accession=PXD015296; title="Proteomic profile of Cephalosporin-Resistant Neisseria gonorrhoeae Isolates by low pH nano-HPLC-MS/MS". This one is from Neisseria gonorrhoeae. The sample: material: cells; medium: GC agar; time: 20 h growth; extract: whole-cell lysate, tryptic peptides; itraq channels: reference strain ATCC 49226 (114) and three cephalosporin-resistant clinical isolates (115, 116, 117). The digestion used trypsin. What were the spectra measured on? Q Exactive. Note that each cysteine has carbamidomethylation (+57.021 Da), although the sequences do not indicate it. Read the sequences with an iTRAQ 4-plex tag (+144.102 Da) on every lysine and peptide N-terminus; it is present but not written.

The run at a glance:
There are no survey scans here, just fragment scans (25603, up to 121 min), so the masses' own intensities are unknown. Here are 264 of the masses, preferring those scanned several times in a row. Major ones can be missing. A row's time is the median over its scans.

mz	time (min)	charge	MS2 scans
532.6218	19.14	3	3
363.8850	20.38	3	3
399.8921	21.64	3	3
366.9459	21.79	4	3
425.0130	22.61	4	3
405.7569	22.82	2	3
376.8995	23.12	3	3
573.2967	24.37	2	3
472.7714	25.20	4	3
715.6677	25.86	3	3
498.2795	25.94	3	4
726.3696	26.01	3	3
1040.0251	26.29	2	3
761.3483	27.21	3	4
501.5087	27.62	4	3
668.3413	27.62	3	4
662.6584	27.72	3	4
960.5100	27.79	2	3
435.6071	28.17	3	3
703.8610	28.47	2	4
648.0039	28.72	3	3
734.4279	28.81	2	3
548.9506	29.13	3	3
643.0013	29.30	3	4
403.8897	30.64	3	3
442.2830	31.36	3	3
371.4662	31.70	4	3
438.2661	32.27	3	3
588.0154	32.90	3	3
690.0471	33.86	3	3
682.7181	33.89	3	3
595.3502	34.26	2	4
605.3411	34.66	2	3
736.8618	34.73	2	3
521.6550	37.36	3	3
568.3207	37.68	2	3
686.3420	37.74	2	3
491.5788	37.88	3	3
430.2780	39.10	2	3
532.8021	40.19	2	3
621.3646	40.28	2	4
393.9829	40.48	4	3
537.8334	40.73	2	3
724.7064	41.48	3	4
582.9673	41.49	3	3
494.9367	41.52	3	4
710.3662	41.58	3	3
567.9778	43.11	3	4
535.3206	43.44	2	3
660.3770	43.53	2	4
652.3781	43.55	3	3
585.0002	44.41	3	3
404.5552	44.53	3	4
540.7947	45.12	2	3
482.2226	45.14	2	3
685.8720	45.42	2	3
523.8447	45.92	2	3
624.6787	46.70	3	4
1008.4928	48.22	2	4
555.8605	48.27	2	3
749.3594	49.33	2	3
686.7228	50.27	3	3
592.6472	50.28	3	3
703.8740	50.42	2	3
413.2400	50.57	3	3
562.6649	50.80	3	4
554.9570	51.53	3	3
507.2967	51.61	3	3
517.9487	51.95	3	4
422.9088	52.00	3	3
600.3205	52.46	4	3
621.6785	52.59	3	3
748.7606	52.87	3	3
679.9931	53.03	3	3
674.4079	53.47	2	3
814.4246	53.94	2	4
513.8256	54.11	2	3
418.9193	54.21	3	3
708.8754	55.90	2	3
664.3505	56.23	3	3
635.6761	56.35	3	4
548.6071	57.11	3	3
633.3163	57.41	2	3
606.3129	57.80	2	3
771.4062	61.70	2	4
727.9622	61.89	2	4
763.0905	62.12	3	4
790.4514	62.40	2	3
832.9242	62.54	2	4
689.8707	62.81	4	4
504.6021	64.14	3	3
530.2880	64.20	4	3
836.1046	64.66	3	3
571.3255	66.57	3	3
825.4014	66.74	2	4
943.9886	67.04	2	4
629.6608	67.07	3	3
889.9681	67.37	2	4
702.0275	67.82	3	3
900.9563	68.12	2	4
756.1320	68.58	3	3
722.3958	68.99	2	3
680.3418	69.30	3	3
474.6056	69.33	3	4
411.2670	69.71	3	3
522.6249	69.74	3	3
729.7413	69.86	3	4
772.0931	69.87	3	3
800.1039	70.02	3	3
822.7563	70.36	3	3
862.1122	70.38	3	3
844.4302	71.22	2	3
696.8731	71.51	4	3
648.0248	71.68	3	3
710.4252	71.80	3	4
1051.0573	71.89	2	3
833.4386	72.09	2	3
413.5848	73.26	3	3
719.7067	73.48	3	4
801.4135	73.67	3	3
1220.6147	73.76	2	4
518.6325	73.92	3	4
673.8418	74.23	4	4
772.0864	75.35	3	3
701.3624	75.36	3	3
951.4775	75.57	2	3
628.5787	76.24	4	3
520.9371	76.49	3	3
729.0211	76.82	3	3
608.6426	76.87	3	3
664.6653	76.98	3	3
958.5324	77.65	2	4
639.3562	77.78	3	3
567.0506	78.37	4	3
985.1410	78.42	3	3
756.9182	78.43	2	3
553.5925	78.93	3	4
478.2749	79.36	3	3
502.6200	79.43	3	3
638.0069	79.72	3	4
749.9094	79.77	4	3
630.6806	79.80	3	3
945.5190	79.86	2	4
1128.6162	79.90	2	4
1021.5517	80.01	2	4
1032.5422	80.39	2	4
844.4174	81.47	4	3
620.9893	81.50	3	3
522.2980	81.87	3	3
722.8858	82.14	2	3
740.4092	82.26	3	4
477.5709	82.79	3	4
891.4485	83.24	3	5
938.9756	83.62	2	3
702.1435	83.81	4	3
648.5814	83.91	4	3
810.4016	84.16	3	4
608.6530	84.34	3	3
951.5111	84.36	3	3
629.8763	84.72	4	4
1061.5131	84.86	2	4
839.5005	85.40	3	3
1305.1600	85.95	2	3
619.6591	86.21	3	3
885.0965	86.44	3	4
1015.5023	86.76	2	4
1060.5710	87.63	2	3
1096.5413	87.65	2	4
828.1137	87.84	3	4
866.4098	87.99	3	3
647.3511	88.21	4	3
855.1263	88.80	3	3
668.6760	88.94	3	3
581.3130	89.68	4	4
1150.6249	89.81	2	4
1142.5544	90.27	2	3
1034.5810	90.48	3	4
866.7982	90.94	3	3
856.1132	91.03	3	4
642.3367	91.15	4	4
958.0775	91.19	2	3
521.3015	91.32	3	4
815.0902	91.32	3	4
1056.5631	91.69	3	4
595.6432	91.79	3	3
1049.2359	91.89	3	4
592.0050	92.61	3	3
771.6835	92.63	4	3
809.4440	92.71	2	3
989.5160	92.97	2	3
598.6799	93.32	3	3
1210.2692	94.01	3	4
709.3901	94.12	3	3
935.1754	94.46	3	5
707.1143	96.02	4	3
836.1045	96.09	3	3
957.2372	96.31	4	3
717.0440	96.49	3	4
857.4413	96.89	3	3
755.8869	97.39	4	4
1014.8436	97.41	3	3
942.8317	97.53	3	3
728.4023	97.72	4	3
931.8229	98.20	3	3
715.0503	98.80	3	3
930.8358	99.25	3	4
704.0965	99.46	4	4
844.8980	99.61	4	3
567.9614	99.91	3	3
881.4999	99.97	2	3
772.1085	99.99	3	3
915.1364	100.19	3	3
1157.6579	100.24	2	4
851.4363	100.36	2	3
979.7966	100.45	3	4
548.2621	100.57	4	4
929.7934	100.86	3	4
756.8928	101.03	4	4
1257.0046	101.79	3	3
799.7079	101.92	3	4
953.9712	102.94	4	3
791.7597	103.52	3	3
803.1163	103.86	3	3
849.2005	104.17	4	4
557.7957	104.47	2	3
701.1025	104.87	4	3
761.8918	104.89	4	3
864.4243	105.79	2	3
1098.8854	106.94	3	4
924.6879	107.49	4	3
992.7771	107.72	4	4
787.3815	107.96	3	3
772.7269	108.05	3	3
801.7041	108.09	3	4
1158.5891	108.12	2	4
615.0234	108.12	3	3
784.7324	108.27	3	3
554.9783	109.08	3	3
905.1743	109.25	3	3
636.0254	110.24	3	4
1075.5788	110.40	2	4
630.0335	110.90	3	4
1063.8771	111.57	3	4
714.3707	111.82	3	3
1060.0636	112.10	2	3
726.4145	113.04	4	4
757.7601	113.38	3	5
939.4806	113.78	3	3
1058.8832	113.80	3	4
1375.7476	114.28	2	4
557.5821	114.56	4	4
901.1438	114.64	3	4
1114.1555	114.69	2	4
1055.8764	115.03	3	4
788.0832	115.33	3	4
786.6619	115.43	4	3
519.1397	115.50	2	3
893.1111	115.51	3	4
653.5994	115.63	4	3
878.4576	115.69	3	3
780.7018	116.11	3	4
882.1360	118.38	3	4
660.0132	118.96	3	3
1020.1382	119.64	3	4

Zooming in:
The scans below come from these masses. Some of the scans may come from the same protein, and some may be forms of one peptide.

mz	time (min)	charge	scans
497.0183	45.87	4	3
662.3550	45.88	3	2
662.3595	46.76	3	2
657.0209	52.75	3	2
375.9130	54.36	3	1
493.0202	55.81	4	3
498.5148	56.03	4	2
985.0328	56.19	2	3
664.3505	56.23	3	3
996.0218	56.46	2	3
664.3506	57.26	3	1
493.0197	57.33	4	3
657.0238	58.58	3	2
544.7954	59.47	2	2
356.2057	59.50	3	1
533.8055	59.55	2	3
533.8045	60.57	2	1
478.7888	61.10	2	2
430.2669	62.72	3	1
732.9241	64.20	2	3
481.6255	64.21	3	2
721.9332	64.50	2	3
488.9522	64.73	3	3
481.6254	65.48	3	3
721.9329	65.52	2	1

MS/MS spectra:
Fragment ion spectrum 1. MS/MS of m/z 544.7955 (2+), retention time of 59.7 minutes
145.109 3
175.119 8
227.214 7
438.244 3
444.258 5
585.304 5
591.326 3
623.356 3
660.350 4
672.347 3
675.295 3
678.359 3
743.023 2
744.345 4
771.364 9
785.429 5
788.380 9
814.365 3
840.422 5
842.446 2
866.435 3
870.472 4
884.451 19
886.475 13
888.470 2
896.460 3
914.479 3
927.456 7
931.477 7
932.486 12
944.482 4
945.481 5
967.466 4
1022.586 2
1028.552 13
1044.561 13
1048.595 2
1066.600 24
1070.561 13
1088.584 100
Ion assignments: no assignments
Top hit: no peptide assigned

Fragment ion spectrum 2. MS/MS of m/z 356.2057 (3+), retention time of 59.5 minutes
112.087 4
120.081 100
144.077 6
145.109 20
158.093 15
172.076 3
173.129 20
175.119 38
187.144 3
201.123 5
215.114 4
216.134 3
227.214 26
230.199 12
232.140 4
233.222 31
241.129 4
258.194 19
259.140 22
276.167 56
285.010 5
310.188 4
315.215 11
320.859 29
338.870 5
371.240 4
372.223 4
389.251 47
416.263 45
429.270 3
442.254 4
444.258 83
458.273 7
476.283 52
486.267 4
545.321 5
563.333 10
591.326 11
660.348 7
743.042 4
Ion assignments: [(175.119, "y1 +R"), (276.167, "y2 +T"), (389.251, "y3 +L"), (476.283, "y4 +S"), (258.194, "b1 +L"), (315.215, "b2 +G"), (444.258, "b3 +E"), (591.326, "b4 +F"), (158.093, "y1-NH3"), (259.140, "y2-NH3"), (371.240, "y3-H2O"), (372.223, "y3-NH3"), (458.273, "y4-H2O"), (660.348, "b5-H2O"), (230.199, "a1"), (416.263, "a3"), (563.333, "a4"), (173.129, "SL-CO internal"), (201.123, "SL internal"), (112.087, "imm. R-NH3"), (120.081, "imm. F"), (145.109, "cleaved tag")]
Top hit: LGEFSLTR 99%

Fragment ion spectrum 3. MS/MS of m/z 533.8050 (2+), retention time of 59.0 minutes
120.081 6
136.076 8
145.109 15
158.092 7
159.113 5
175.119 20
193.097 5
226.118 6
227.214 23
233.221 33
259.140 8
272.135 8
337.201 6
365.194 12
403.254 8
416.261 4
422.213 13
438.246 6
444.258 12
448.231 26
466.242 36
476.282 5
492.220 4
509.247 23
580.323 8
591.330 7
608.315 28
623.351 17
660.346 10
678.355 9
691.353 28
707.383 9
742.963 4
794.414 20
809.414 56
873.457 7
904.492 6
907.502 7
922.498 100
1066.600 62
The same neutral mass as scan 2, in a different charge state and at about the same time. Recurring here: that scan's b3, b4, y1 and y4.
Ion assignments: [(175.119, "y1 +R"), (476.282, "y4 +SLT"), (623.351, "y5 +F"), (809.414, "y7 +GE"), (444.258, "b3 +LGE"), (591.330, "b4 +F"), (678.355, "b5 +S"), (158.092, "y1-NH3"), (259.140, "y2-NH3"), (660.346, "b5-H2O"), (416.261, "a3"), (1066.600, "prec"), (120.081, "imm. F"), (145.109, "cleaved tag")]
Top hit: LGEFSLTR 99%
Probably co-isolated: GYTPQISVVGYNR (3+, m/z 533.29): b2 365.194, b3 466.242, y4 509.247, y5 608.315, b5 691.353, y6 707.383, y7 794.414, y8 907.502

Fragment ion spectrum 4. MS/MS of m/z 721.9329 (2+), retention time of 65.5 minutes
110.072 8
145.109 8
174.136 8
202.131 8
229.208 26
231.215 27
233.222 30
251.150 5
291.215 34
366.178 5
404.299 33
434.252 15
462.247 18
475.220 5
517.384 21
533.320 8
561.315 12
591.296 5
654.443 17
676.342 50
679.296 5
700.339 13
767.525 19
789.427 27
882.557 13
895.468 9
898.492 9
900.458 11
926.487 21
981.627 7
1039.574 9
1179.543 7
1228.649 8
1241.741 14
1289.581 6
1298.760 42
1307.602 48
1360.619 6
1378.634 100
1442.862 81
Ion assignments: [(291.215, "y1 +K"), (404.299, "y2 +L"), (517.384, "y3 +L"), (654.443, "y4 +H"), (767.525, "y5 +L"), (882.557, "y6 +D"), (981.627, "y7 +V"), (1241.741, "y9 +PY"), (202.131, "b1 +G"), (462.247, "b3 +PY"), (561.315, "b4 +V"), (676.342, "b5 +D"), (789.427, "b6 +L"), (926.487, "b7 +H"), (1039.574, "b8 +L"), (174.136, "a1"), (434.252, "a3"), (533.320, "a4"), (898.492, "a7"), (1442.862, "prec"), (251.150, "LH internal"), (366.178, "DLH internal"), (475.220, "PYVD internal"), (110.072, "imm. H"), (145.109, "cleaved tag")]
Top hit: GPYVDLHLLK 99%

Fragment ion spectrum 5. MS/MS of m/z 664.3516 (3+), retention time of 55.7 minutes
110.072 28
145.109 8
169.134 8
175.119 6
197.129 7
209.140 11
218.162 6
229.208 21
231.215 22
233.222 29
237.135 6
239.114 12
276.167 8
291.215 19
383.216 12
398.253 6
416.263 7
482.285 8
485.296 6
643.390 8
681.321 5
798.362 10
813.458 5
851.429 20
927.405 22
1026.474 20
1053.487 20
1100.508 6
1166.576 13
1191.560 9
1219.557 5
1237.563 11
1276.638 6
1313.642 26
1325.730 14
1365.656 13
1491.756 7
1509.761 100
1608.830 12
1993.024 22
Ion assignments: [(291.215, "y1 +K"), (485.296, "y3 +GH"), (1053.487, "y8"), (1166.576, "y9 +I"), (1313.642, "y10 +F"), (1509.761, "y12 +PV"), (1608.830, "y13 +V"), (383.216, "b2 +TH"), (482.285, "b3 +V"), (1276.638, "b10"), (1491.756, "y12-H2O"), (218.162, "a1"), (169.134, "VP-CO internal"), (197.129, "VP internal"), (209.140, "HV-CO internal"), (237.135, "HV internal"), (681.321, "PVFISD[Cation:Na] internal"), (110.072, "imm. H"), (145.109, "cleaved tag")]
Top hit: THVPVFISDNMVGHK, carrying a sodium ion in place of a proton (+21.982 Da) at an undetermined site 90%

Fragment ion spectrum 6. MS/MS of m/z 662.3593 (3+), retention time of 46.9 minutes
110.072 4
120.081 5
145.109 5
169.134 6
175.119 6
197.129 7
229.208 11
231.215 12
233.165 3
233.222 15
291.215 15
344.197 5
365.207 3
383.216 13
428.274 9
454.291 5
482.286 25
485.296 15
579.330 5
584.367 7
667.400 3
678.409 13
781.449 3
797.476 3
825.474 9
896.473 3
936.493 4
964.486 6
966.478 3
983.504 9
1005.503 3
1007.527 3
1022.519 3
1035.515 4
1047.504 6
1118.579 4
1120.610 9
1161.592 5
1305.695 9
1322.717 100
Against scan 5, this peptide measures about 5.98 Da lighter. The peaks in common include scan 5's b2, b3, y1 and y3. Moved by the same mass: that scan's y8 to 1047.504.
Ion assignments: [(291.215, "y1 +K"), (428.274, "y2 +H"), (485.296, "y3 +G"), (584.367, "y4 +V"), (1047.504, "y8"), (383.216, "b2 +TH"), (482.286, "b3 +V"), (678.409, "b5 +PV"), (825.474, "b6 +F"), (667.400, "y5-CH4SO"), (781.449, "y6-CH4SO"), (896.473, "y7-CH4SO"), (983.504, "y8-CH4SO"), (365.207, "b2-H2O"), (454.291, "a3"), (797.476, "a6"), (344.197, "PVF internal"), (110.072, "imm. H"), (120.081, "imm. F"), (145.109, "cleaved tag")]
Top hit: THVPVFISDNM[Oxidation]VGHK 90%

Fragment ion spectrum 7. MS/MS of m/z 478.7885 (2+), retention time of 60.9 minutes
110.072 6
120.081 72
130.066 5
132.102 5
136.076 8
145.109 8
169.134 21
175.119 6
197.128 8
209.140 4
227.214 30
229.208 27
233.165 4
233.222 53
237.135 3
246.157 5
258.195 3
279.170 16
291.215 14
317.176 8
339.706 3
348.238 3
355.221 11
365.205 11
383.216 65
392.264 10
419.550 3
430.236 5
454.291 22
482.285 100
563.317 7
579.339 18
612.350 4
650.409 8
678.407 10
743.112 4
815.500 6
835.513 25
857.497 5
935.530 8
Relative to scan 6, the neutral mass is about 1028.49 Da lighter. Shared peaks include scan 6's b2, b3 and b5.
Ion assignments: [(132.102, "y1 +I"), (279.170, "y2 +F"), (246.157, "b1 +T"), (383.216, "b2 +H"), (482.285, "b3 +V"), (579.339, "b4 +P"), (678.407, "b5 +V"), (339.706, "b5^2+"), (365.205, "b2-H2O"), (355.221, "a2"), (454.291, "a3"), (650.409, "a5"), (169.134, "VP-CO internal"), (197.128, "VP internal"), (209.140, "HV-CO internal"), (237.135, "HV internal"), (110.072, "imm. H"), (120.081, "imm. F"), (145.109, "cleaved tag")]
Top hit: THVPVFI 98%

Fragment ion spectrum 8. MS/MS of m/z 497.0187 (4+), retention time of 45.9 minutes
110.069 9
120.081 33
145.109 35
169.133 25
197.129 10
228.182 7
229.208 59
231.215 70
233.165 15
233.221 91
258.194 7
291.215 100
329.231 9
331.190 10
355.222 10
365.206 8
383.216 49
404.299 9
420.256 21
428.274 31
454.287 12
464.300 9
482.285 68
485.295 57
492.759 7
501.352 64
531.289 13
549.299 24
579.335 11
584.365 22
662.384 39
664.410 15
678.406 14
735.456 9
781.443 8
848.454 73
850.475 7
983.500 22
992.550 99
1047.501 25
The same neutral mass as scan 6, in a different charge state. Shared peaks include scan 6's b2, b3, b5, y1, y2, y3, y4 and y8.
Ion assignments: [(291.215, "y1 +K"), (428.274, "y2 +H"), (485.295, "y3 +G"), (584.365, "y4 +V"), (1047.501, "y8"), (383.216, "b2 +TH"), (482.285, "b3 +V"), (579.335, "b4 +P"), (678.406, "b5 +V"), (781.443, "y6-CH4SO"), (983.500, "y8-CH4SO"), (365.206, "b2-H2O"), (355.222, "a2"), (454.287, "a3"), (492.759, "prec-NH3^4+"), (110.069, "imm. H"), (120.081, "imm. F"), (145.109, "cleaved tag")]
Top hit: THVPVFISDNM[Oxidation]VGHK 99%

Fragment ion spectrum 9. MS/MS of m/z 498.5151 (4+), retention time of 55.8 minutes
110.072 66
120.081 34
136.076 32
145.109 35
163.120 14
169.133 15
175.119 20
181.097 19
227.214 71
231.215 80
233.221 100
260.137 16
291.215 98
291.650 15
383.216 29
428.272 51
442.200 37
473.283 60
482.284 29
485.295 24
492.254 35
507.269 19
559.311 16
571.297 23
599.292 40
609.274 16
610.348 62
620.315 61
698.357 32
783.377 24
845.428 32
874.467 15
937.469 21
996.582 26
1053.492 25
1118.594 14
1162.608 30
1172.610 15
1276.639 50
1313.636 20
The same neutral mass as scan 5, in a different charge state and at about the same time. Recurring here: scan 5's b2, b3, b10, y1, y3, y8 and y10.
Ion assignments: [(291.215, "y1 +K"), (428.272, "y2 +H"), (485.295, "y3 +G"), (1053.492, "y8"), (1313.636, "y10 +FI"), (383.216, "b2 +TH"), (482.284, "b3 +V"), (1162.608, "b9"), (1276.639, "b10 +N"), (110.072, "imm. H"), (120.081, "imm. F"), (145.109, "cleaved tag")]
Top hit: THVPVFISDNMVGHK with a sodium ion in place of a proton (+21.982 Da) (unlocalised) 90%

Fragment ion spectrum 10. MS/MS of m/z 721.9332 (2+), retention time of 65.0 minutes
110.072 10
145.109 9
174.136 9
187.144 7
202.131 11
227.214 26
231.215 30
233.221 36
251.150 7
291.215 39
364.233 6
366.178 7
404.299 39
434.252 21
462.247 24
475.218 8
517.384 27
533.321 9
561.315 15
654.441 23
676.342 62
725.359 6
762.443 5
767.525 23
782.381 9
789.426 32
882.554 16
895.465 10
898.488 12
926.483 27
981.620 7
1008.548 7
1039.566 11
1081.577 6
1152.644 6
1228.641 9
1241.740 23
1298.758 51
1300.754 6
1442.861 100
Same precursor as scan 4. Shared peaks include scan 4's y1, y2, y3, y4, y5, y6, y7 and y9.
Ion assignments: [(291.215, "y1 +K"), (404.299, "y2 +L"), (517.384, "y3 +L"), (654.441, "y4 +H"), (767.525, "y5 +L"), (882.554, "y6 +D"), (981.620, "y7 +V"), (1241.740, "y9 +PY"), (202.131, "b1 +G"), (462.247, "b3 +PY"), (561.315, "b4 +V"), (676.342, "b5 +D"), (789.426, "b6 +L"), (926.483, "b7 +H"), (1039.566, "b8 +L"), (1152.644, "b9 +L"), (174.136, "a1"), (434.252, "a3"), (533.321, "a4"), (898.488, "a7"), (1442.861, "prec"), (251.150, "LH internal"), (364.233, "LHL internal"), (366.178, "DLH internal"), (475.218, "PYVD internal"), (725.359, "PYVDLH internal"), (110.072, "imm. H"), (145.109, "cleaved tag")]
Top hit: GPYVDLHLLK 99%

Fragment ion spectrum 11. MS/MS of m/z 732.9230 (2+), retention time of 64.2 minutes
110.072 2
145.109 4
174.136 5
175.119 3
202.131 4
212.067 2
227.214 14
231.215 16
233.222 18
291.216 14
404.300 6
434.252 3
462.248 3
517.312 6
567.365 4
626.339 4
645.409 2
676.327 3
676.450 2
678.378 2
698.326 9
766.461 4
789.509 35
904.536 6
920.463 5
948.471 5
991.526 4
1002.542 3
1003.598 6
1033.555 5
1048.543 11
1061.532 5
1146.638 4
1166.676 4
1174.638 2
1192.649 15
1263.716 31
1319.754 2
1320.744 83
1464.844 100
Relative to scan 10, the neutral mass is about 21.98 Da heavier. The peaks in common include scan 10's b1, b3, y1 and y2. Shifted by that mass: that scan's b5 to 698.326, b7 to 948.471, b9 to 1174.638, y6 to 904.536, y7 to 1003.598.
Ion assignments: [(291.216, "y1 +K"), (404.300, "y2 +L"), (904.536, "y6"), (1003.598, "y7 +V"), (1166.676, "y8 +Y"), (1263.716, "y9 +P"), (202.131, "b1 +G"), (462.248, "b3 +PY"), (698.326, "b5 +VD[Cation:Na]"), (948.471, "b7 +LH"), (1174.638, "b9 +LL"), (174.136, "a1"), (434.252, "a3"), (1146.638, "a9"), (1464.844, "prec"), (110.072, "imm. H"), (145.109, "cleaved tag")]
Top hit: GPYVDLHLLK with a sodium ion in place of a proton (+21.982 Da) (unlocalised) 90%

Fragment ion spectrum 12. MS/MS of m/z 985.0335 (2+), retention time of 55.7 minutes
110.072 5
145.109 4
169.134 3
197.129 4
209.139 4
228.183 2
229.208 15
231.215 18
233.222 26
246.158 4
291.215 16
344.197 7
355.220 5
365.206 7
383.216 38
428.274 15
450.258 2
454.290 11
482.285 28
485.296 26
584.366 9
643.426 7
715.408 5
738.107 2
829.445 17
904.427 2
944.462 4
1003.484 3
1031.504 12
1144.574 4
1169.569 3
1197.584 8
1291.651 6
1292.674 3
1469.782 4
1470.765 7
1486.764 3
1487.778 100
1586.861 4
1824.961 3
Against scan 8, this peptide measures about 15.99 Da lighter. Recurring here: scan 8's b2, b3, y1, y2, y3 and y4. Shifted by that mass: that scan's y8 to 1031.504.
Ion assignments: [(291.215, "y1 +K"), (428.274, "y2 +H"), (485.296, "y3 +G"), (584.366, "y4 +V"), (715.408, "y5 +M"), (829.445, "y6 +N"), (944.462, "y7 +D"), (1031.504, "y8 +S"), (1144.574, "y9 +I"), (1291.651, "y10 +F"), (1487.778, "y12 +PV"), (1586.861, "y13 +V"), (246.158, "b1 +T"), (383.216, "b2 +H"), (482.285, "b3 +V"), (1469.782, "y12-H2O"), (1470.765, "y12-NH3"), (365.206, "b2-H2O"), (355.220, "a2"), (454.290, "a3"), (169.134, "VP-CO internal"), (197.129, "VP internal"), (344.197, "PVF internal"), (110.072, "imm. H"), (145.109, "cleaved tag")]
Top hit: THVPVFISDNMVGHK 99%

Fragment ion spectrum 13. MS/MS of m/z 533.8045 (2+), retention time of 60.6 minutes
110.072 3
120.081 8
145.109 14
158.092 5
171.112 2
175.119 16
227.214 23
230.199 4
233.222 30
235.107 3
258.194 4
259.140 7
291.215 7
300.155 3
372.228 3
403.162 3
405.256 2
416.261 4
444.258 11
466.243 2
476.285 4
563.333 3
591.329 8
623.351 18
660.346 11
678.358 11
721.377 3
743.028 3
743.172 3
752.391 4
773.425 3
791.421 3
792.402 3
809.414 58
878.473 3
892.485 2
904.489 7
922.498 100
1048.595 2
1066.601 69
The same neutral mass as scan 2, at another charge. Shared peaks include that scan's b1, b3, b4, y1 and y4.
Ion assignments: [(175.119, "y1 +R"), (476.285, "y4 +SLT"), (623.351, "y5 +F"), (752.391, "y6 +E"), (809.414, "y7 +G"), (258.194, "b1 +L"), (444.258, "b3 +GE"), (591.329, "b4 +F"), (678.358, "b5 +S"), (892.485, "b7 +LT"), (158.092, "y1-NH3"), (259.140, "y2-NH3"), (372.228, "y3-NH3"), (660.346, "b5-H2O"), (773.425, "b6-H2O"), (230.199, "a1"), (416.261, "a3"), (563.333, "a4"), (1066.601, "prec"), (120.081, "imm. F"), (145.109, "cleaved tag")]
Top hit: LGEFSLTR 99%

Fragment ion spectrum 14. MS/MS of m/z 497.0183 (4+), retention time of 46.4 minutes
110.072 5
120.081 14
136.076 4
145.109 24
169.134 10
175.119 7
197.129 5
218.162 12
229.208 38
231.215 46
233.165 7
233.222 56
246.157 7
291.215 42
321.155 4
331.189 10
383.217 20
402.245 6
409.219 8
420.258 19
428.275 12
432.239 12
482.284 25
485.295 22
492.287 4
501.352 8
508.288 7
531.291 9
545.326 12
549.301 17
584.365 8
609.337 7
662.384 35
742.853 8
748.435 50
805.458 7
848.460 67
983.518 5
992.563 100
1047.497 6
Same precursor as scan 8. Recurring here: scan 8's b2, b3, y1, y2, y3, y4 and y8.
Ion assignments: [(291.215, "y1 +K"), (428.275, "y2 +H"), (485.295, "y3 +G"), (584.365, "y4 +V"), (1047.497, "y8"), (246.157, "b1 +T"), (383.217, "b2 +H"), (482.284, "b3 +V"), (218.162, "a1"), (110.072, "imm. H"), (120.081, "imm. F"), (145.109, "cleaved tag")]
Top hit: THVPVFISDNM[Oxidation]VGHK 99%

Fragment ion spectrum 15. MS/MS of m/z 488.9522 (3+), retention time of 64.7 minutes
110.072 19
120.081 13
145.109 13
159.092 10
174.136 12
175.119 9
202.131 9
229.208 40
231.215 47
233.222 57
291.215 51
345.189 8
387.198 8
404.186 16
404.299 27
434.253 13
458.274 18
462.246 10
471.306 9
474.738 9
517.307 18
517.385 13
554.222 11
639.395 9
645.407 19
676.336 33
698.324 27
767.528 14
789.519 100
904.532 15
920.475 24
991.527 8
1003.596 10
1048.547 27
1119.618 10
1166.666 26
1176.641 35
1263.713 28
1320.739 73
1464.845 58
Same neutral mass as scan 11, at another charge. Shared peaks include that scan's b3, b5, y1, y2, y6, y7, y8 and y9.
Ion assignments: [(291.215, "y1 +K"), (404.299, "y2 +L"), (517.385, "y3 +L"), (767.528, "y5 +LH"), (904.532, "y6 +D[Cation:Na]"), (1003.596, "y7 +V"), (1166.666, "y8 +Y"), (1263.713, "y9 +P"), (202.131, "b1 +G"), (462.246, "b3 +PY"), (698.324, "b5 +VD[Cation:Na]"), (474.738, "b7^2+ +LH"), (174.136, "a1"), (434.253, "a3"), (1464.845, "prec"), (110.072, "imm. H"), (145.109, "cleaved tag")]
Top hit: GPYVDLHLLK with a sodium ion in place of a proton (+21.982 Da); the site is not settled 90%

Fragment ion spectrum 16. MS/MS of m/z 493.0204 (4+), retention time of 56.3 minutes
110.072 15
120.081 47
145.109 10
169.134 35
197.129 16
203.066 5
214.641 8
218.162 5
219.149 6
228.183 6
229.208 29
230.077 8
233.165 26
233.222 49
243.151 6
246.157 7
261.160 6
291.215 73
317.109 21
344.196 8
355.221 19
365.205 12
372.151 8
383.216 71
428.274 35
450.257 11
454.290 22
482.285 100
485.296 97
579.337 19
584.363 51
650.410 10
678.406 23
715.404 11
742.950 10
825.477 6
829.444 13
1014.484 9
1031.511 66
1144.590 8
Same neutral mass as scan 12, in a different charge state. Shared peaks include scan 12's y1, y2, y3, y4, y5, y6, y8 and y9.
Ion assignments: [(291.215, "y1 +K"), (428.274, "y2 +H"), (214.641, "y2^2+"), (485.296, "y3 +G"), (243.151, "y3^2+"), (584.363, "y4 +V"), (715.404, "y5 +M"), (829.444, "y6 +N"), (1031.511, "y8 +SD"), (1144.590, "y9 +I"), (246.157, "b1 +T"), (383.216, "b2 +H"), (482.285, "b3 +V"), (579.337, "b4 +P"), (678.406, "b5 +V"), (825.477, "b6 +F"), (1014.484, "y8-NH3"), (365.205, "b2-H2O"), (218.162, "a1"), (355.221, "a2"), (454.290, "a3"), (650.410, "a5"), (169.134, "VP-CO internal"), (197.129, "VP internal"), (203.066, "SD internal"), (230.077, "DN internal"), (233.165, "FI-CO internal"), (261.160, "FI internal"), (317.109, "SDN internal"), (344.196, "PVF internal"), (110.072, "imm. H"), (120.081, "imm. F"), (145.109, "cleaved tag")]
Top hit: THVPVFISDNMVGHK 99%

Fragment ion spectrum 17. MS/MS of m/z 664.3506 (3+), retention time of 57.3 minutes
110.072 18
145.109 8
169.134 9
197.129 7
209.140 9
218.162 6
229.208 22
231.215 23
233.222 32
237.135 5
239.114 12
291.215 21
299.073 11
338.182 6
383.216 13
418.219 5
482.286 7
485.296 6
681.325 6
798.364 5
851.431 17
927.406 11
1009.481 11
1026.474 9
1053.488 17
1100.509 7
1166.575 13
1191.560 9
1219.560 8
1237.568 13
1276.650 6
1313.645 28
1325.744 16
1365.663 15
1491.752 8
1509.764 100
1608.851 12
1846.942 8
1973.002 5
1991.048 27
Same neutral mass as scan 9, in a different charge state. Shared peaks include scan 9's b2, b3, b10, y1, y3, y8 and y10.
Ion assignments: [(291.215, "y1 +K"), (485.296, "y3 +GH"), (1053.488, "y8"), (1166.575, "y9 +I"), (1313.645, "y10 +F"), (1509.764, "y12 +PV"), (383.216, "b2 +TH"), (482.286, "b3 +V"), (1276.650, "b10"), (1491.752, "y12-H2O"), (218.162, "a1"), (1991.048, "prec"), (169.134, "VP-CO internal"), (197.129, "VP internal"), (209.140, "HV-CO internal"), (237.135, "HV internal"), (681.325, "PVFISD[Cation:Na] internal"), (110.072, "imm. H"), (145.109, "cleaved tag")]
Top hit: THVPVFISDNMVGHK with a sodium ion in place of a proton (+21.982 Da); the site is not settled 90%

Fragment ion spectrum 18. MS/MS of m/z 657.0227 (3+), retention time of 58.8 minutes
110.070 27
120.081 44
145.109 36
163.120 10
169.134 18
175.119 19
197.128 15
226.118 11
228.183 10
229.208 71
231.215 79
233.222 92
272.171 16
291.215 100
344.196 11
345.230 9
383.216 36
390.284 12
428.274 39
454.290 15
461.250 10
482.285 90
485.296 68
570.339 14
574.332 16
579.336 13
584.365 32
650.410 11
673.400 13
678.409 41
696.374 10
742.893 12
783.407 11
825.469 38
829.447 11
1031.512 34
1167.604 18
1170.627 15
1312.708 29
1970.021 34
Same neutral mass as scan 12, at another charge, but 3 min later. Shared peaks include that scan's b2, b3, y1, y2, y3, y4, y6 and y8.
Ion assignments: [(291.215, "y1 +K"), (428.274, "y2 +H"), (485.296, "y3 +G"), (584.365, "y4 +V"), (829.447, "y6 +NM"), (1031.512, "y8 +SD"), (383.216, "b2 +TH"), (482.285, "b3 +V"), (579.336, "b4 +P"), (678.409, "b5 +V"), (825.469, "b6 +F"), (742.893, "b12^2+"), (454.290, "a3"), (650.410, "a5"), (169.134, "VP-CO internal"), (197.128, "VP internal"), (344.196, "PVF internal"), (110.070, "imm. H"), (120.081, "imm. F"), (145.109, "cleaved tag")]
Top hit: THVPVFISDNMVGHK 99%

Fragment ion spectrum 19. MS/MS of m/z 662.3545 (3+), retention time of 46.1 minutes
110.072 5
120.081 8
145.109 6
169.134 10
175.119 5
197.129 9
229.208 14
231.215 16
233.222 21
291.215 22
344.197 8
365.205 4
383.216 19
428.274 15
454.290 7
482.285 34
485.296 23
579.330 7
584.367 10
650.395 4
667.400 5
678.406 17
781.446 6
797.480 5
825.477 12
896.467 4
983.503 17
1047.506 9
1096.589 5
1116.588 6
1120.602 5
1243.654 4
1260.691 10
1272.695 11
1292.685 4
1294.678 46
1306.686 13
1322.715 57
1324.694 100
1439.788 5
Same neutral mass as scan 14, at another charge and at about the same time. Recurring here: scan 14's b2, b3, y1, y2, y3, y4 and y8.
Ion assignments: [(291.215, "y1 +K"), (428.274, "y2 +H"), (485.296, "y3 +G"), (584.367, "y4 +V"), (1047.506, "y8"), (383.216, "b2 +TH"), (482.285, "b3 +V"), (678.406, "b5 +PV"), (825.477, "b6 +F"), (667.400, "y5-CH4SO"), (781.446, "y6-CH4SO"), (896.467, "y7-CH4SO"), (983.503, "y8-CH4SO"), (1096.589, "y9-CH4SO"), (1243.654, "y10-CH4SO"), (365.205, "b2-H2O"), (454.290, "a3"), (797.480, "a6"), (344.197, "PVF internal"), (110.072, "imm. H"), (120.081, "imm. F"), (145.109, "cleaved tag")]
Top hit: THVPVFISDNM[Oxidation]VGHK 99%

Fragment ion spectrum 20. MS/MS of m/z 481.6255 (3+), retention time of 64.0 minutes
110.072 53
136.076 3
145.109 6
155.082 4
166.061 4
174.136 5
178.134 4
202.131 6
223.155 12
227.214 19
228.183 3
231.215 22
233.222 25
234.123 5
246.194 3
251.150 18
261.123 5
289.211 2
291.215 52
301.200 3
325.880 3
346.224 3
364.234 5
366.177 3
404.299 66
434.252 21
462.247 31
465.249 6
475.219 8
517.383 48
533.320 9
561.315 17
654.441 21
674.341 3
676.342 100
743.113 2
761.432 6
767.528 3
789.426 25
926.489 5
The same neutral mass as scan 10, at another charge. Shared peaks include that scan's b5, b6, b7, y1, y2, y3, y4 and y5.
Ion assignments: [(291.215, "y1 +K"), (404.299, "y2 +L"), (517.383, "y3 +L"), (654.441, "y4 +H"), (767.528, "y5 +L"), (202.131, "b1 +G"), (462.247, "b3 +PY"), (561.315, "b4 +V"), (676.342, "b5 +D"), (789.426, "b6 +L"), (926.489, "b7 +H"), (174.136, "a1"), (434.252, "a3"), (533.320, "a4"), (761.432, "a6"), (223.155, "LH-CO internal"), (251.150, "LH internal"), (261.123, "PY internal"), (364.234, "LHL internal"), (366.177, "DLH internal"), (465.249, "VDLH internal"), (475.219, "PYVD internal"), (110.072, "imm. H"), (136.076, "imm. Y"), (145.109, "cleaved tag")]
Top hit: GPYVDLHLLK 99%

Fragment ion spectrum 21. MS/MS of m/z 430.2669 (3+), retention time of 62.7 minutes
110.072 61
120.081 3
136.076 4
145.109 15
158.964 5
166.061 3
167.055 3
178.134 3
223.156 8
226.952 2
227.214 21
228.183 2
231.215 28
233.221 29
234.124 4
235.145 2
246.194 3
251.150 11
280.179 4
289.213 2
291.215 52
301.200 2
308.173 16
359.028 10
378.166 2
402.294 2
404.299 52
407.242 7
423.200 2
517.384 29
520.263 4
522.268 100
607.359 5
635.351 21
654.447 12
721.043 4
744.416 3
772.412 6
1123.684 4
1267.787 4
Against scan 4, this peptide measures about 154.07 Da lighter. Shared peaks include that scan's y1, y2, y3 and y4. Shifted by that mass: scan 4's b3 to 308.173 (b1 here), b4 to 407.242 (b2 here), b5 to 522.268 (b3 here), b6 to 635.351 (b4 here), b7 to 772.412 (b5 here).
Ion assignments: [(291.215, "y1 +K"), (404.299, "y2 +L"), (517.384, "y3 +L"), (654.447, "y4 +H"), (308.173, "b1 +Y"), (407.242, "b2 +V"), (522.268, "b3 +D"), (635.351, "b4 +L"), (772.412, "b5 +H"), (280.179, "a1"), (607.359, "a4"), (744.416, "a5"), (223.156, "LH-CO internal"), (251.150, "LH internal"), (110.072, "imm. H"), (136.076, "imm. Y"), (145.109, "cleaved tag")]
Top hit: YVDLHLLK 99%

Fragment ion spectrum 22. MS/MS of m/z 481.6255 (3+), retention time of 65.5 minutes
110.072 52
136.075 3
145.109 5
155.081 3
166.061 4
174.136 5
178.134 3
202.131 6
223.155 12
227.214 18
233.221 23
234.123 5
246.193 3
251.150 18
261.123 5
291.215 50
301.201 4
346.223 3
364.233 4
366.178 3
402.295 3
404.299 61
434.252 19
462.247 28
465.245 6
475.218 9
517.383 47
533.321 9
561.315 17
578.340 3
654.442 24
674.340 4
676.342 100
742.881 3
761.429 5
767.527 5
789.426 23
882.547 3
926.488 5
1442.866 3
Same precursor as scan 20, but 2 min later. The peaks in common include that scan's b5, b6, b7, y1, y2, y3, y4 and y5.
Ion assignments: [(291.215, "y1 +K"), (404.299, "y2 +L"), (517.383, "y3 +L"), (654.442, "y4 +H"), (767.527, "y5 +L"), (882.547, "y6 +D"), (202.131, "b1 +G"), (462.247, "b3 +PY"), (561.315, "b4 +V"), (676.342, "b5 +D"), (789.426, "b6 +L"), (926.488, "b7 +H"), (174.136, "a1"), (434.252, "a3"), (533.321, "a4"), (761.429, "a6"), (1442.866, "prec"), (223.155, "LH-CO internal"), (251.150, "LH internal"), (261.123, "PY internal"), (364.233, "LHL internal"), (366.178, "DLH internal"), (465.245, "VDLH internal"), (475.218, "PYVD internal"), (110.072, "imm. H"), (136.075, "imm. Y"), (145.109, "cleaved tag")]
Top hit: GPYVDLHLLK 99%

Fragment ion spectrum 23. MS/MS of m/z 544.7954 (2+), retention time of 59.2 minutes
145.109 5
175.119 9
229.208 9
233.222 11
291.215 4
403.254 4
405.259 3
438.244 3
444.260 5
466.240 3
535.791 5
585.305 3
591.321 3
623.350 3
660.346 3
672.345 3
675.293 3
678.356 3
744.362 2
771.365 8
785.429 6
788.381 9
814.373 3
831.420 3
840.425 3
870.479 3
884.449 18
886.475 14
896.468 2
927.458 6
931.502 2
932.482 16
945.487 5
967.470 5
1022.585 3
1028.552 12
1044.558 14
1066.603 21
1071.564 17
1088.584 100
Ion assignments: [(175.119, "y1 +R"), (623.350, "y5"), (466.240, "b3 +LGE[Cation:Na]"), (814.373, "y7-NH3"), (896.468, "b7-H2O"), (438.244, "a3"), (535.791, "prec-H2O^2+"), (1088.584, "prec"), (145.109, "cleaved tag")]
Top hit: LGEFSLTR plus a sodium ion in place of a proton (+21.982 Da), site not determined 30%; else other 70%

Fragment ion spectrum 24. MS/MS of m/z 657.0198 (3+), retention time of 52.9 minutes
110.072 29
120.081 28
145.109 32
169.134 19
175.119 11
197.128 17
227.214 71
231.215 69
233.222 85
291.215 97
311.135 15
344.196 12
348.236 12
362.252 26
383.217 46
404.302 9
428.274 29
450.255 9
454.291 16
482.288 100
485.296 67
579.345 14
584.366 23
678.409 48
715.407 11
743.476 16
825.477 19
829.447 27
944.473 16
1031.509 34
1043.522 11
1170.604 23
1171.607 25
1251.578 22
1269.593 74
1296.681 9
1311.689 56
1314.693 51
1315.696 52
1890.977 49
Same precursor as scan 18, but 6 min earlier. The peaks in common include scan 18's b5, b6, y1, y2, y3, y4, y6 and y8.
Ion assignments: [(291.215, "y1 +K"), (428.274, "y2 +H"), (485.296, "y3 +G"), (584.366, "y4 +V"), (715.407, "y5 +M"), (829.447, "y6 +N"), (944.473, "y7 +D"), (1031.509, "y8 +S"), (383.217, "b2 +TH"), (482.288, "b3 +V"), (579.345, "b4 +P"), (678.409, "b5 +V"), (825.477, "b6 +F"), (454.291, "a3"), (169.134, "VP-CO internal"), (197.128, "VP internal"), (344.196, "PVF internal"), (110.072, "imm. H"), (120.081, "imm. F"), (145.109, "cleaved tag")]
Top hit: THVPVFISDNMVGHK 90%

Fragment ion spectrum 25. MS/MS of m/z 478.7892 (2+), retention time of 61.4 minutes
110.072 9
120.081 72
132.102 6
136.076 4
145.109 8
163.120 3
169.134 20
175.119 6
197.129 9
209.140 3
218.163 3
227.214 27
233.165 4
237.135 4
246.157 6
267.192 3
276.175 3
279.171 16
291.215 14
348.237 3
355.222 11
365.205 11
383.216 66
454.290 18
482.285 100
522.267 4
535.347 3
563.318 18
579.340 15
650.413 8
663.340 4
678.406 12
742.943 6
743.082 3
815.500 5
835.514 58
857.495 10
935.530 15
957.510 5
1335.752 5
Same precursor as scan 7. Recurring here: scan 7's b1, b2, b3, b4, b5, y1 and y2.
Ion assignments: [(132.102, "y1 +I"), (279.171, "y2 +F"), (246.157, "b1 +T"), (383.216, "b2 +H"), (482.285, "b3 +V"), (579.340, "b4 +P"), (678.406, "b5 +V"), (365.205, "b2-H2O"), (218.163, "a1"), (355.222, "a2"), (454.290, "a3"), (650.413, "a5"), (169.134, "VP-CO internal"), (197.129, "VP internal"), (209.140, "HV-CO internal"), (237.135, "HV internal"), (110.072, "imm. H"), (120.081, "imm. F"), (145.109, "cleaved tag")]
Top hit: THVPVFI 99%

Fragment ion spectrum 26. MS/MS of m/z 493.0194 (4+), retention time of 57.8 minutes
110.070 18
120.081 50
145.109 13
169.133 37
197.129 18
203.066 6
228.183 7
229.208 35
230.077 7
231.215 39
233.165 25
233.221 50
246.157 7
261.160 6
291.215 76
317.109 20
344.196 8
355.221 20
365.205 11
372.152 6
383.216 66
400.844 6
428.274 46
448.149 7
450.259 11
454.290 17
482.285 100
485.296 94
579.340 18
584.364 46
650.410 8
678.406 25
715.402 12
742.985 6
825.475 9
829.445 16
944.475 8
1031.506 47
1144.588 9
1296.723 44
Same neutral mass as scan 18, at another charge. Shared peaks include scan 18's b5, b6, y1, y2, y3, y4, y6 and y8.
Ion assignments: [(291.215, "y1 +K"), (428.274, "y2 +H"), (485.296, "y3 +G"), (584.364, "y4 +V"), (715.402, "y5 +M"), (829.445, "y6 +N"), (944.475, "y7 +D"), (1031.506, "y8 +S"), (1144.588, "y9 +I"), (246.157, "b1 +T"), (383.216, "b2 +H"), (482.285, "b3 +V"), (579.340, "b4 +P"), (678.406, "b5 +V"), (825.475, "b6 +F"), (365.205, "b2-H2O"), (355.221, "a2"), (454.290, "a3"), (650.410, "a5"), (169.133, "VP-CO internal"), (197.129, "VP internal"), (203.066, "SD internal"), (230.077, "DN internal"), (233.165, "FI-CO internal"), (261.160, "FI internal"), (317.109, "SDN internal"), (344.196, "PVF internal"), (448.149, "SDNM internal"), (110.070, "imm. H"), (120.081, "imm. F"), (145.109, "cleaved tag")]
Top hit: THVPVFISDNMVGHK 99%

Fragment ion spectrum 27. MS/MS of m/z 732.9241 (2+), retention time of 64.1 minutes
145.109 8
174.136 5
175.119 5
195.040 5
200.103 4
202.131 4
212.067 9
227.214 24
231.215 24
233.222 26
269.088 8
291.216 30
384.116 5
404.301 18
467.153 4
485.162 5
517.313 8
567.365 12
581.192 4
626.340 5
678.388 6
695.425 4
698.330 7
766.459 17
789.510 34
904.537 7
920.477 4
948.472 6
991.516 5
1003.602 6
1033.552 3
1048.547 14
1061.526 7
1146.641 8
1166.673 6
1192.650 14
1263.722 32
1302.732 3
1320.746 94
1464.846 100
The same neutral mass as scan 15, at another charge. Shared peaks include that scan's b1, b5, y1, y2, y6, y7, y8 and y9.
Ion assignments: [(291.216, "y1 +K"), (404.301, "y2 +L"), (904.537, "y6"), (1003.602, "y7 +V"), (1166.673, "y8 +Y"), (1263.722, "y9 +P"), (202.131, "b1 +G"), (698.330, "b5"), (948.472, "b7 +LH"), (174.136, "a1"), (920.477, "a7"), (1464.846, "prec"), (145.109, "cleaved tag")]
Top hit: GPYVDLHLLK, carrying a sodium ion in place of a proton (+21.982 Da) at an undetermined site 90%

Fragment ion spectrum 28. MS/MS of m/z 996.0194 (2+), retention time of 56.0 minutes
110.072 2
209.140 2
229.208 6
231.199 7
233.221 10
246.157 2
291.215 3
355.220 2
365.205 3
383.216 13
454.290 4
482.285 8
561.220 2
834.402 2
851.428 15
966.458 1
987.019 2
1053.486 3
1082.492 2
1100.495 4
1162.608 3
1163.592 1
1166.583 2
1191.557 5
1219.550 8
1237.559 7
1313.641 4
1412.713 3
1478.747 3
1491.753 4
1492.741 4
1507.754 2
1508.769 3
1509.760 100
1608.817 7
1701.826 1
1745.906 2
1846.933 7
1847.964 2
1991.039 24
Same neutral mass as scan 17, at another charge. Recurring here: that scan's b2, b3, y1, y8, y9, y10 and y12.
Ion assignments: [(291.215, "y1 +K"), (966.458, "y7"), (1053.486, "y8 +S"), (1166.583, "y9 +I"), (1313.641, "y10 +F"), (1412.713, "y11 +V"), (1509.760, "y12 +P"), (1608.817, "y13 +V"), (1745.906, "y14 +H"), (246.157, "b1 +T"), (383.216, "b2 +H"), (482.285, "b3 +V"), (1162.608, "b9"), (1491.753, "y12-H2O"), (1492.741, "y12-NH3"), (365.205, "b2-H2O"), (355.220, "a2"), (454.290, "a3"), (987.019, "prec-H2O^2+"), (1991.039, "prec"), (110.072, "imm. H")]
Top hit: THVPVFISDNMVGHK, carrying a sodium ion in place of a proton (+21.982 Da) at an undetermined site 90%

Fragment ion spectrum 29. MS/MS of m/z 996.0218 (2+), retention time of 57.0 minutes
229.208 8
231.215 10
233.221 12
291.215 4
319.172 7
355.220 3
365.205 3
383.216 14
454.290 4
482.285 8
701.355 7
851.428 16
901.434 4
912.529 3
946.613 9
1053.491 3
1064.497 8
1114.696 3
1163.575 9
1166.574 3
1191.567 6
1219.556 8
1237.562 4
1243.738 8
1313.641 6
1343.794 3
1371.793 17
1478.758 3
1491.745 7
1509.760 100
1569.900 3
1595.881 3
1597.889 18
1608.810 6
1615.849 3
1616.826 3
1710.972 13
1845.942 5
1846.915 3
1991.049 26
Ion assignments: [(291.215, "y1 +K"), (1053.491, "y8"), (1166.574, "y9 +I"), (1313.641, "y10 +F"), (1509.760, "y12 +PV"), (383.216, "b2 +TH"), (482.285, "b3 +V"), (1491.745, "y12-H2O"), (365.205, "b2-H2O"), (355.220, "a2"), (454.290, "a3"), (1991.049, "prec")]
Top hit: THVPVFISDNMVGHK and a sodium ion in place of a proton (+21.982 Da), position not fixed by the fragments 40%; else other 60%

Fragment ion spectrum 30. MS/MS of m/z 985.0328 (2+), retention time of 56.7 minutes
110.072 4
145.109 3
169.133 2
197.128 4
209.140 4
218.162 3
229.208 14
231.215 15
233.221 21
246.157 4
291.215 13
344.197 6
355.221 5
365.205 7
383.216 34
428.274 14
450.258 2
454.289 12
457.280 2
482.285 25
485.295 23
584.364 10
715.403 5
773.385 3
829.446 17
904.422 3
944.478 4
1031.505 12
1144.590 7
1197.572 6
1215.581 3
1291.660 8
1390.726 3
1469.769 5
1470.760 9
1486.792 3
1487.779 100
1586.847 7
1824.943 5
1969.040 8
The same precursor as scan 12. The peaks in common include scan 12's y5, y6, y7, y8, y9, y10, y12 and y13.
Ion assignments: [(291.215, "y1 +K"), (428.274, "y2 +H"), (485.295, "y3 +G"), (584.364, "y4 +V"), (715.403, "y5 +M"), (829.446, "y6 +N"), (944.478, "y7 +D"), (1031.505, "y8 +S"), (1144.590, "y9 +I"), (1291.660, "y10 +F"), (1390.726, "y11 +V"), (1487.779, "y12 +P"), (1586.847, "y13 +V"), (246.157, "b1 +T"), (383.216, "b2 +H"), (482.285, "b3 +V"), (1469.769, "y12-H2O"), (1470.760, "y12-NH3"), (365.205, "b2-H2O"), (218.162, "a1"), (355.221, "a2"), (454.289, "a3"), (169.133, "VP-CO internal"), (197.128, "VP internal"), (344.197, "PVF internal"), (457.280, "PVFI internal"), (110.072, "imm. H"), (145.109, "cleaved tag")]
Top hit: THVPVFISDNMVGHK 99%

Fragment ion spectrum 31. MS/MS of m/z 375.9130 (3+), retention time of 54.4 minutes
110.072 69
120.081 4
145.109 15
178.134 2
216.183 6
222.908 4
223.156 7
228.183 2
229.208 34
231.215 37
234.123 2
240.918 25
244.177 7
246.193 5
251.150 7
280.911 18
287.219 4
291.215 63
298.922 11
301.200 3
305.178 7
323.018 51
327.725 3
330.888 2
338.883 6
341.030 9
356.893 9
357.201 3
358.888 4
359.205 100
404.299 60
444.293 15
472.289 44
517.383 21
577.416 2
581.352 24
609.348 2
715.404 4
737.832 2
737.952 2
Compared with scan 21, the neutral mass is about 163.06 Da lighter. Shared peaks include that scan's y1, y2 and y3. Shifted by that mass: that scan's b2 to 244.177 (b1 here), b3 to 359.205 (b2 here), b4 to 472.289 (b3 here), b5 to 609.348 (b4 here).
Ion assignments: [(291.215, "y1 +K"), (404.299, "y2 +L"), (517.383, "y3 +L"), (327.725, "y4^2+ +H"), (244.177, "b1 +V"), (359.205, "b2 +D"), (472.289, "b3 +L"), (609.348, "b4 +H"), (305.178, "b4^2+"), (216.183, "a1"), (444.293, "a3"), (581.352, "a4"), (223.156, "LH-CO internal"), (251.150, "LH internal"), (110.072, "imm. H"), (145.109, "cleaved tag")]
Top hit: VDLHLLK 99%

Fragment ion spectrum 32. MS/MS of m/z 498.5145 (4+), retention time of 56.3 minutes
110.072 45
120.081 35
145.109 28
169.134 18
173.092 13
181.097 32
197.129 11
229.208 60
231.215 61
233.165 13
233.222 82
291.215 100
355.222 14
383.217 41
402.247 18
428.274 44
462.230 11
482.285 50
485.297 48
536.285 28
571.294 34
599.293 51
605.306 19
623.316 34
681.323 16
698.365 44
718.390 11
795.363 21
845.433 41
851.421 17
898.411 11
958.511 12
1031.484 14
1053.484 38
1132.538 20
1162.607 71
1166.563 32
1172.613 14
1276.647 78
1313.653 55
Same neutral mass as scan 17, in a different charge state. Shared peaks include that scan's b2, b3, b10, y1, y3, y8, y9 and y10.
Ion assignments: [(291.215, "y1 +K"), (428.274, "y2 +H"), (485.297, "y3 +G"), (1053.484, "y8"), (1166.563, "y9 +I"), (1313.653, "y10 +F"), (383.217, "b2 +TH"), (482.285, "b3 +V"), (1162.607, "b9"), (1276.647, "b10 +N"), (355.222, "a2"), (169.134, "VP-CO internal"), (197.129, "VP internal"), (681.323, "PVFISD[Cation:Na] internal"), (110.072, "imm. H"), (120.081, "imm. F"), (145.109, "cleaved tag")]
Top hit: THVPVFISDNMVGHK plus a sodium ion in place of a proton (+21.982 Da), site not determined 90%

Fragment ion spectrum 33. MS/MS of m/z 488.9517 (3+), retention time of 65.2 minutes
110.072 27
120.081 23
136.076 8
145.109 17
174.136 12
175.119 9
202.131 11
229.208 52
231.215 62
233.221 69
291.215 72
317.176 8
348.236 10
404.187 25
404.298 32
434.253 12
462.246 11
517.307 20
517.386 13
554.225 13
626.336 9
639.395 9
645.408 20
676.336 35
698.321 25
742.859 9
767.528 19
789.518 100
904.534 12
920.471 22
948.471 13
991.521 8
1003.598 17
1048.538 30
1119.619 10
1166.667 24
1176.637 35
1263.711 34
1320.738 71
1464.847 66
The same neutral mass as scan 27, at another charge. The peaks in common include that scan's b5, b7, y1, y2, y6, y7, y8 and y9.
Ion assignments: [(291.215, "y1 +K"), (404.298, "y2 +L"), (517.386, "y3 +L"), (767.528, "y5 +LH"), (904.534, "y6 +D[Cation:Na]"), (1003.598, "y7 +V"), (1166.667, "y8 +Y"), (1263.711, "y9 +P"), (202.131, "b1 +G"), (462.246, "b3 +PY"), (698.321, "b5 +VD[Cation:Na]"), (948.471, "b7 +LH"), (174.136, "a1"), (434.253, "a3"), (920.471, "a7"), (1464.847, "prec"), (110.072, "imm. H"), (136.076, "imm. Y"), (145.109, "cleaved tag")]
Top hit: GPYVDLHLLK + a sodium ion in place of a proton (+21.982 Da) (site open) 90%

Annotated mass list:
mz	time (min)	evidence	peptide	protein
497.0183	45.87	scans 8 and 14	THVPVFISDNM[Oxidation]VGHK	rpsS
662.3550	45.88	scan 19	THVPVFISDNM[Oxidation]VGHK	rpsS
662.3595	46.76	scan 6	THVPVFISDNM[Oxidation]VGHK	rpsS
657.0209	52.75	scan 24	THVPVFISDNMVGHK	rpsS
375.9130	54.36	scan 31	VDLHLLK	rpsS
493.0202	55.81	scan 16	THVPVFISDNMVGHK	rpsS
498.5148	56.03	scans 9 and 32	THVPVFISDNMVGHK plus a sodium ion in place of a proton (+21.982 Da), site not determined	rpsS
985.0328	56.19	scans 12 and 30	THVPVFISDNMVGHK	rpsS
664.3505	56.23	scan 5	THVPVFISDNMVGHK with a sodium ion in place of a proton (+21.982 Da); the site is not settled	rpsS
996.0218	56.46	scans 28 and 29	THVPVFISDNMVGHK and a sodium ion in place of a proton (+21.982 Da), position not fixed by the fragments	rpsS
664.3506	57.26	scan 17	THVPVFISDNMVGHK, carrying a sodium ion in place of a proton (+21.982 Da) at an undetermined site	rpsS
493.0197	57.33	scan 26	THVPVFISDNMVGHK	rpsS
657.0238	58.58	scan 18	THVPVFISDNMVGHK	rpsS
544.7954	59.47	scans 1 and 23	LGEFSLTR with a sodium ion in place of a proton (+21.982 Da); the site is not settled (only a guess)	rpsS, if the peptide is right
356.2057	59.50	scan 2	LGEFSLTR	rpsS
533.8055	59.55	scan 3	LGEFSLTR	rpsS
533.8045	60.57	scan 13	LGEFSLTR	rpsS
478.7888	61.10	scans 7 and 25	THVPVFI	rpsS
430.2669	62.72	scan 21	YVDLHLLK	rpsS
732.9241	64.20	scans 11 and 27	GPYVDLHLLK and a sodium ion in place of a proton (+21.982 Da), position not fixed by the fragments	rpsS
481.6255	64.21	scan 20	GPYVDLHLLK	rpsS
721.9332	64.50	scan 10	GPYVDLHLLK	rpsS
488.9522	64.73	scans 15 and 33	GPYVDLHLLK with a sodium ion in place of a proton (+21.982 Da) (unlocalised)	rpsS
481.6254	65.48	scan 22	GPYVDLHLLK	rpsS
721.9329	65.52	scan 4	GPYVDLHLLK	rpsS

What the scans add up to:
- Scans 2, 3, 4, 5, 6, 7, 8, 9, 10, 11, 12, 13, 14, 15, 16, 17, 18, 19, 20, 21, 22, 24, 25, 26, 27, 28, 30, 31, 32 and 33: 6 peptides of Small ribosomal subunit protein uS19 (rpsS, Q5F5T1). These scans cover residues 8-17 and 56-78 of its 92 residues. Scans 23 and 29 may belong here too.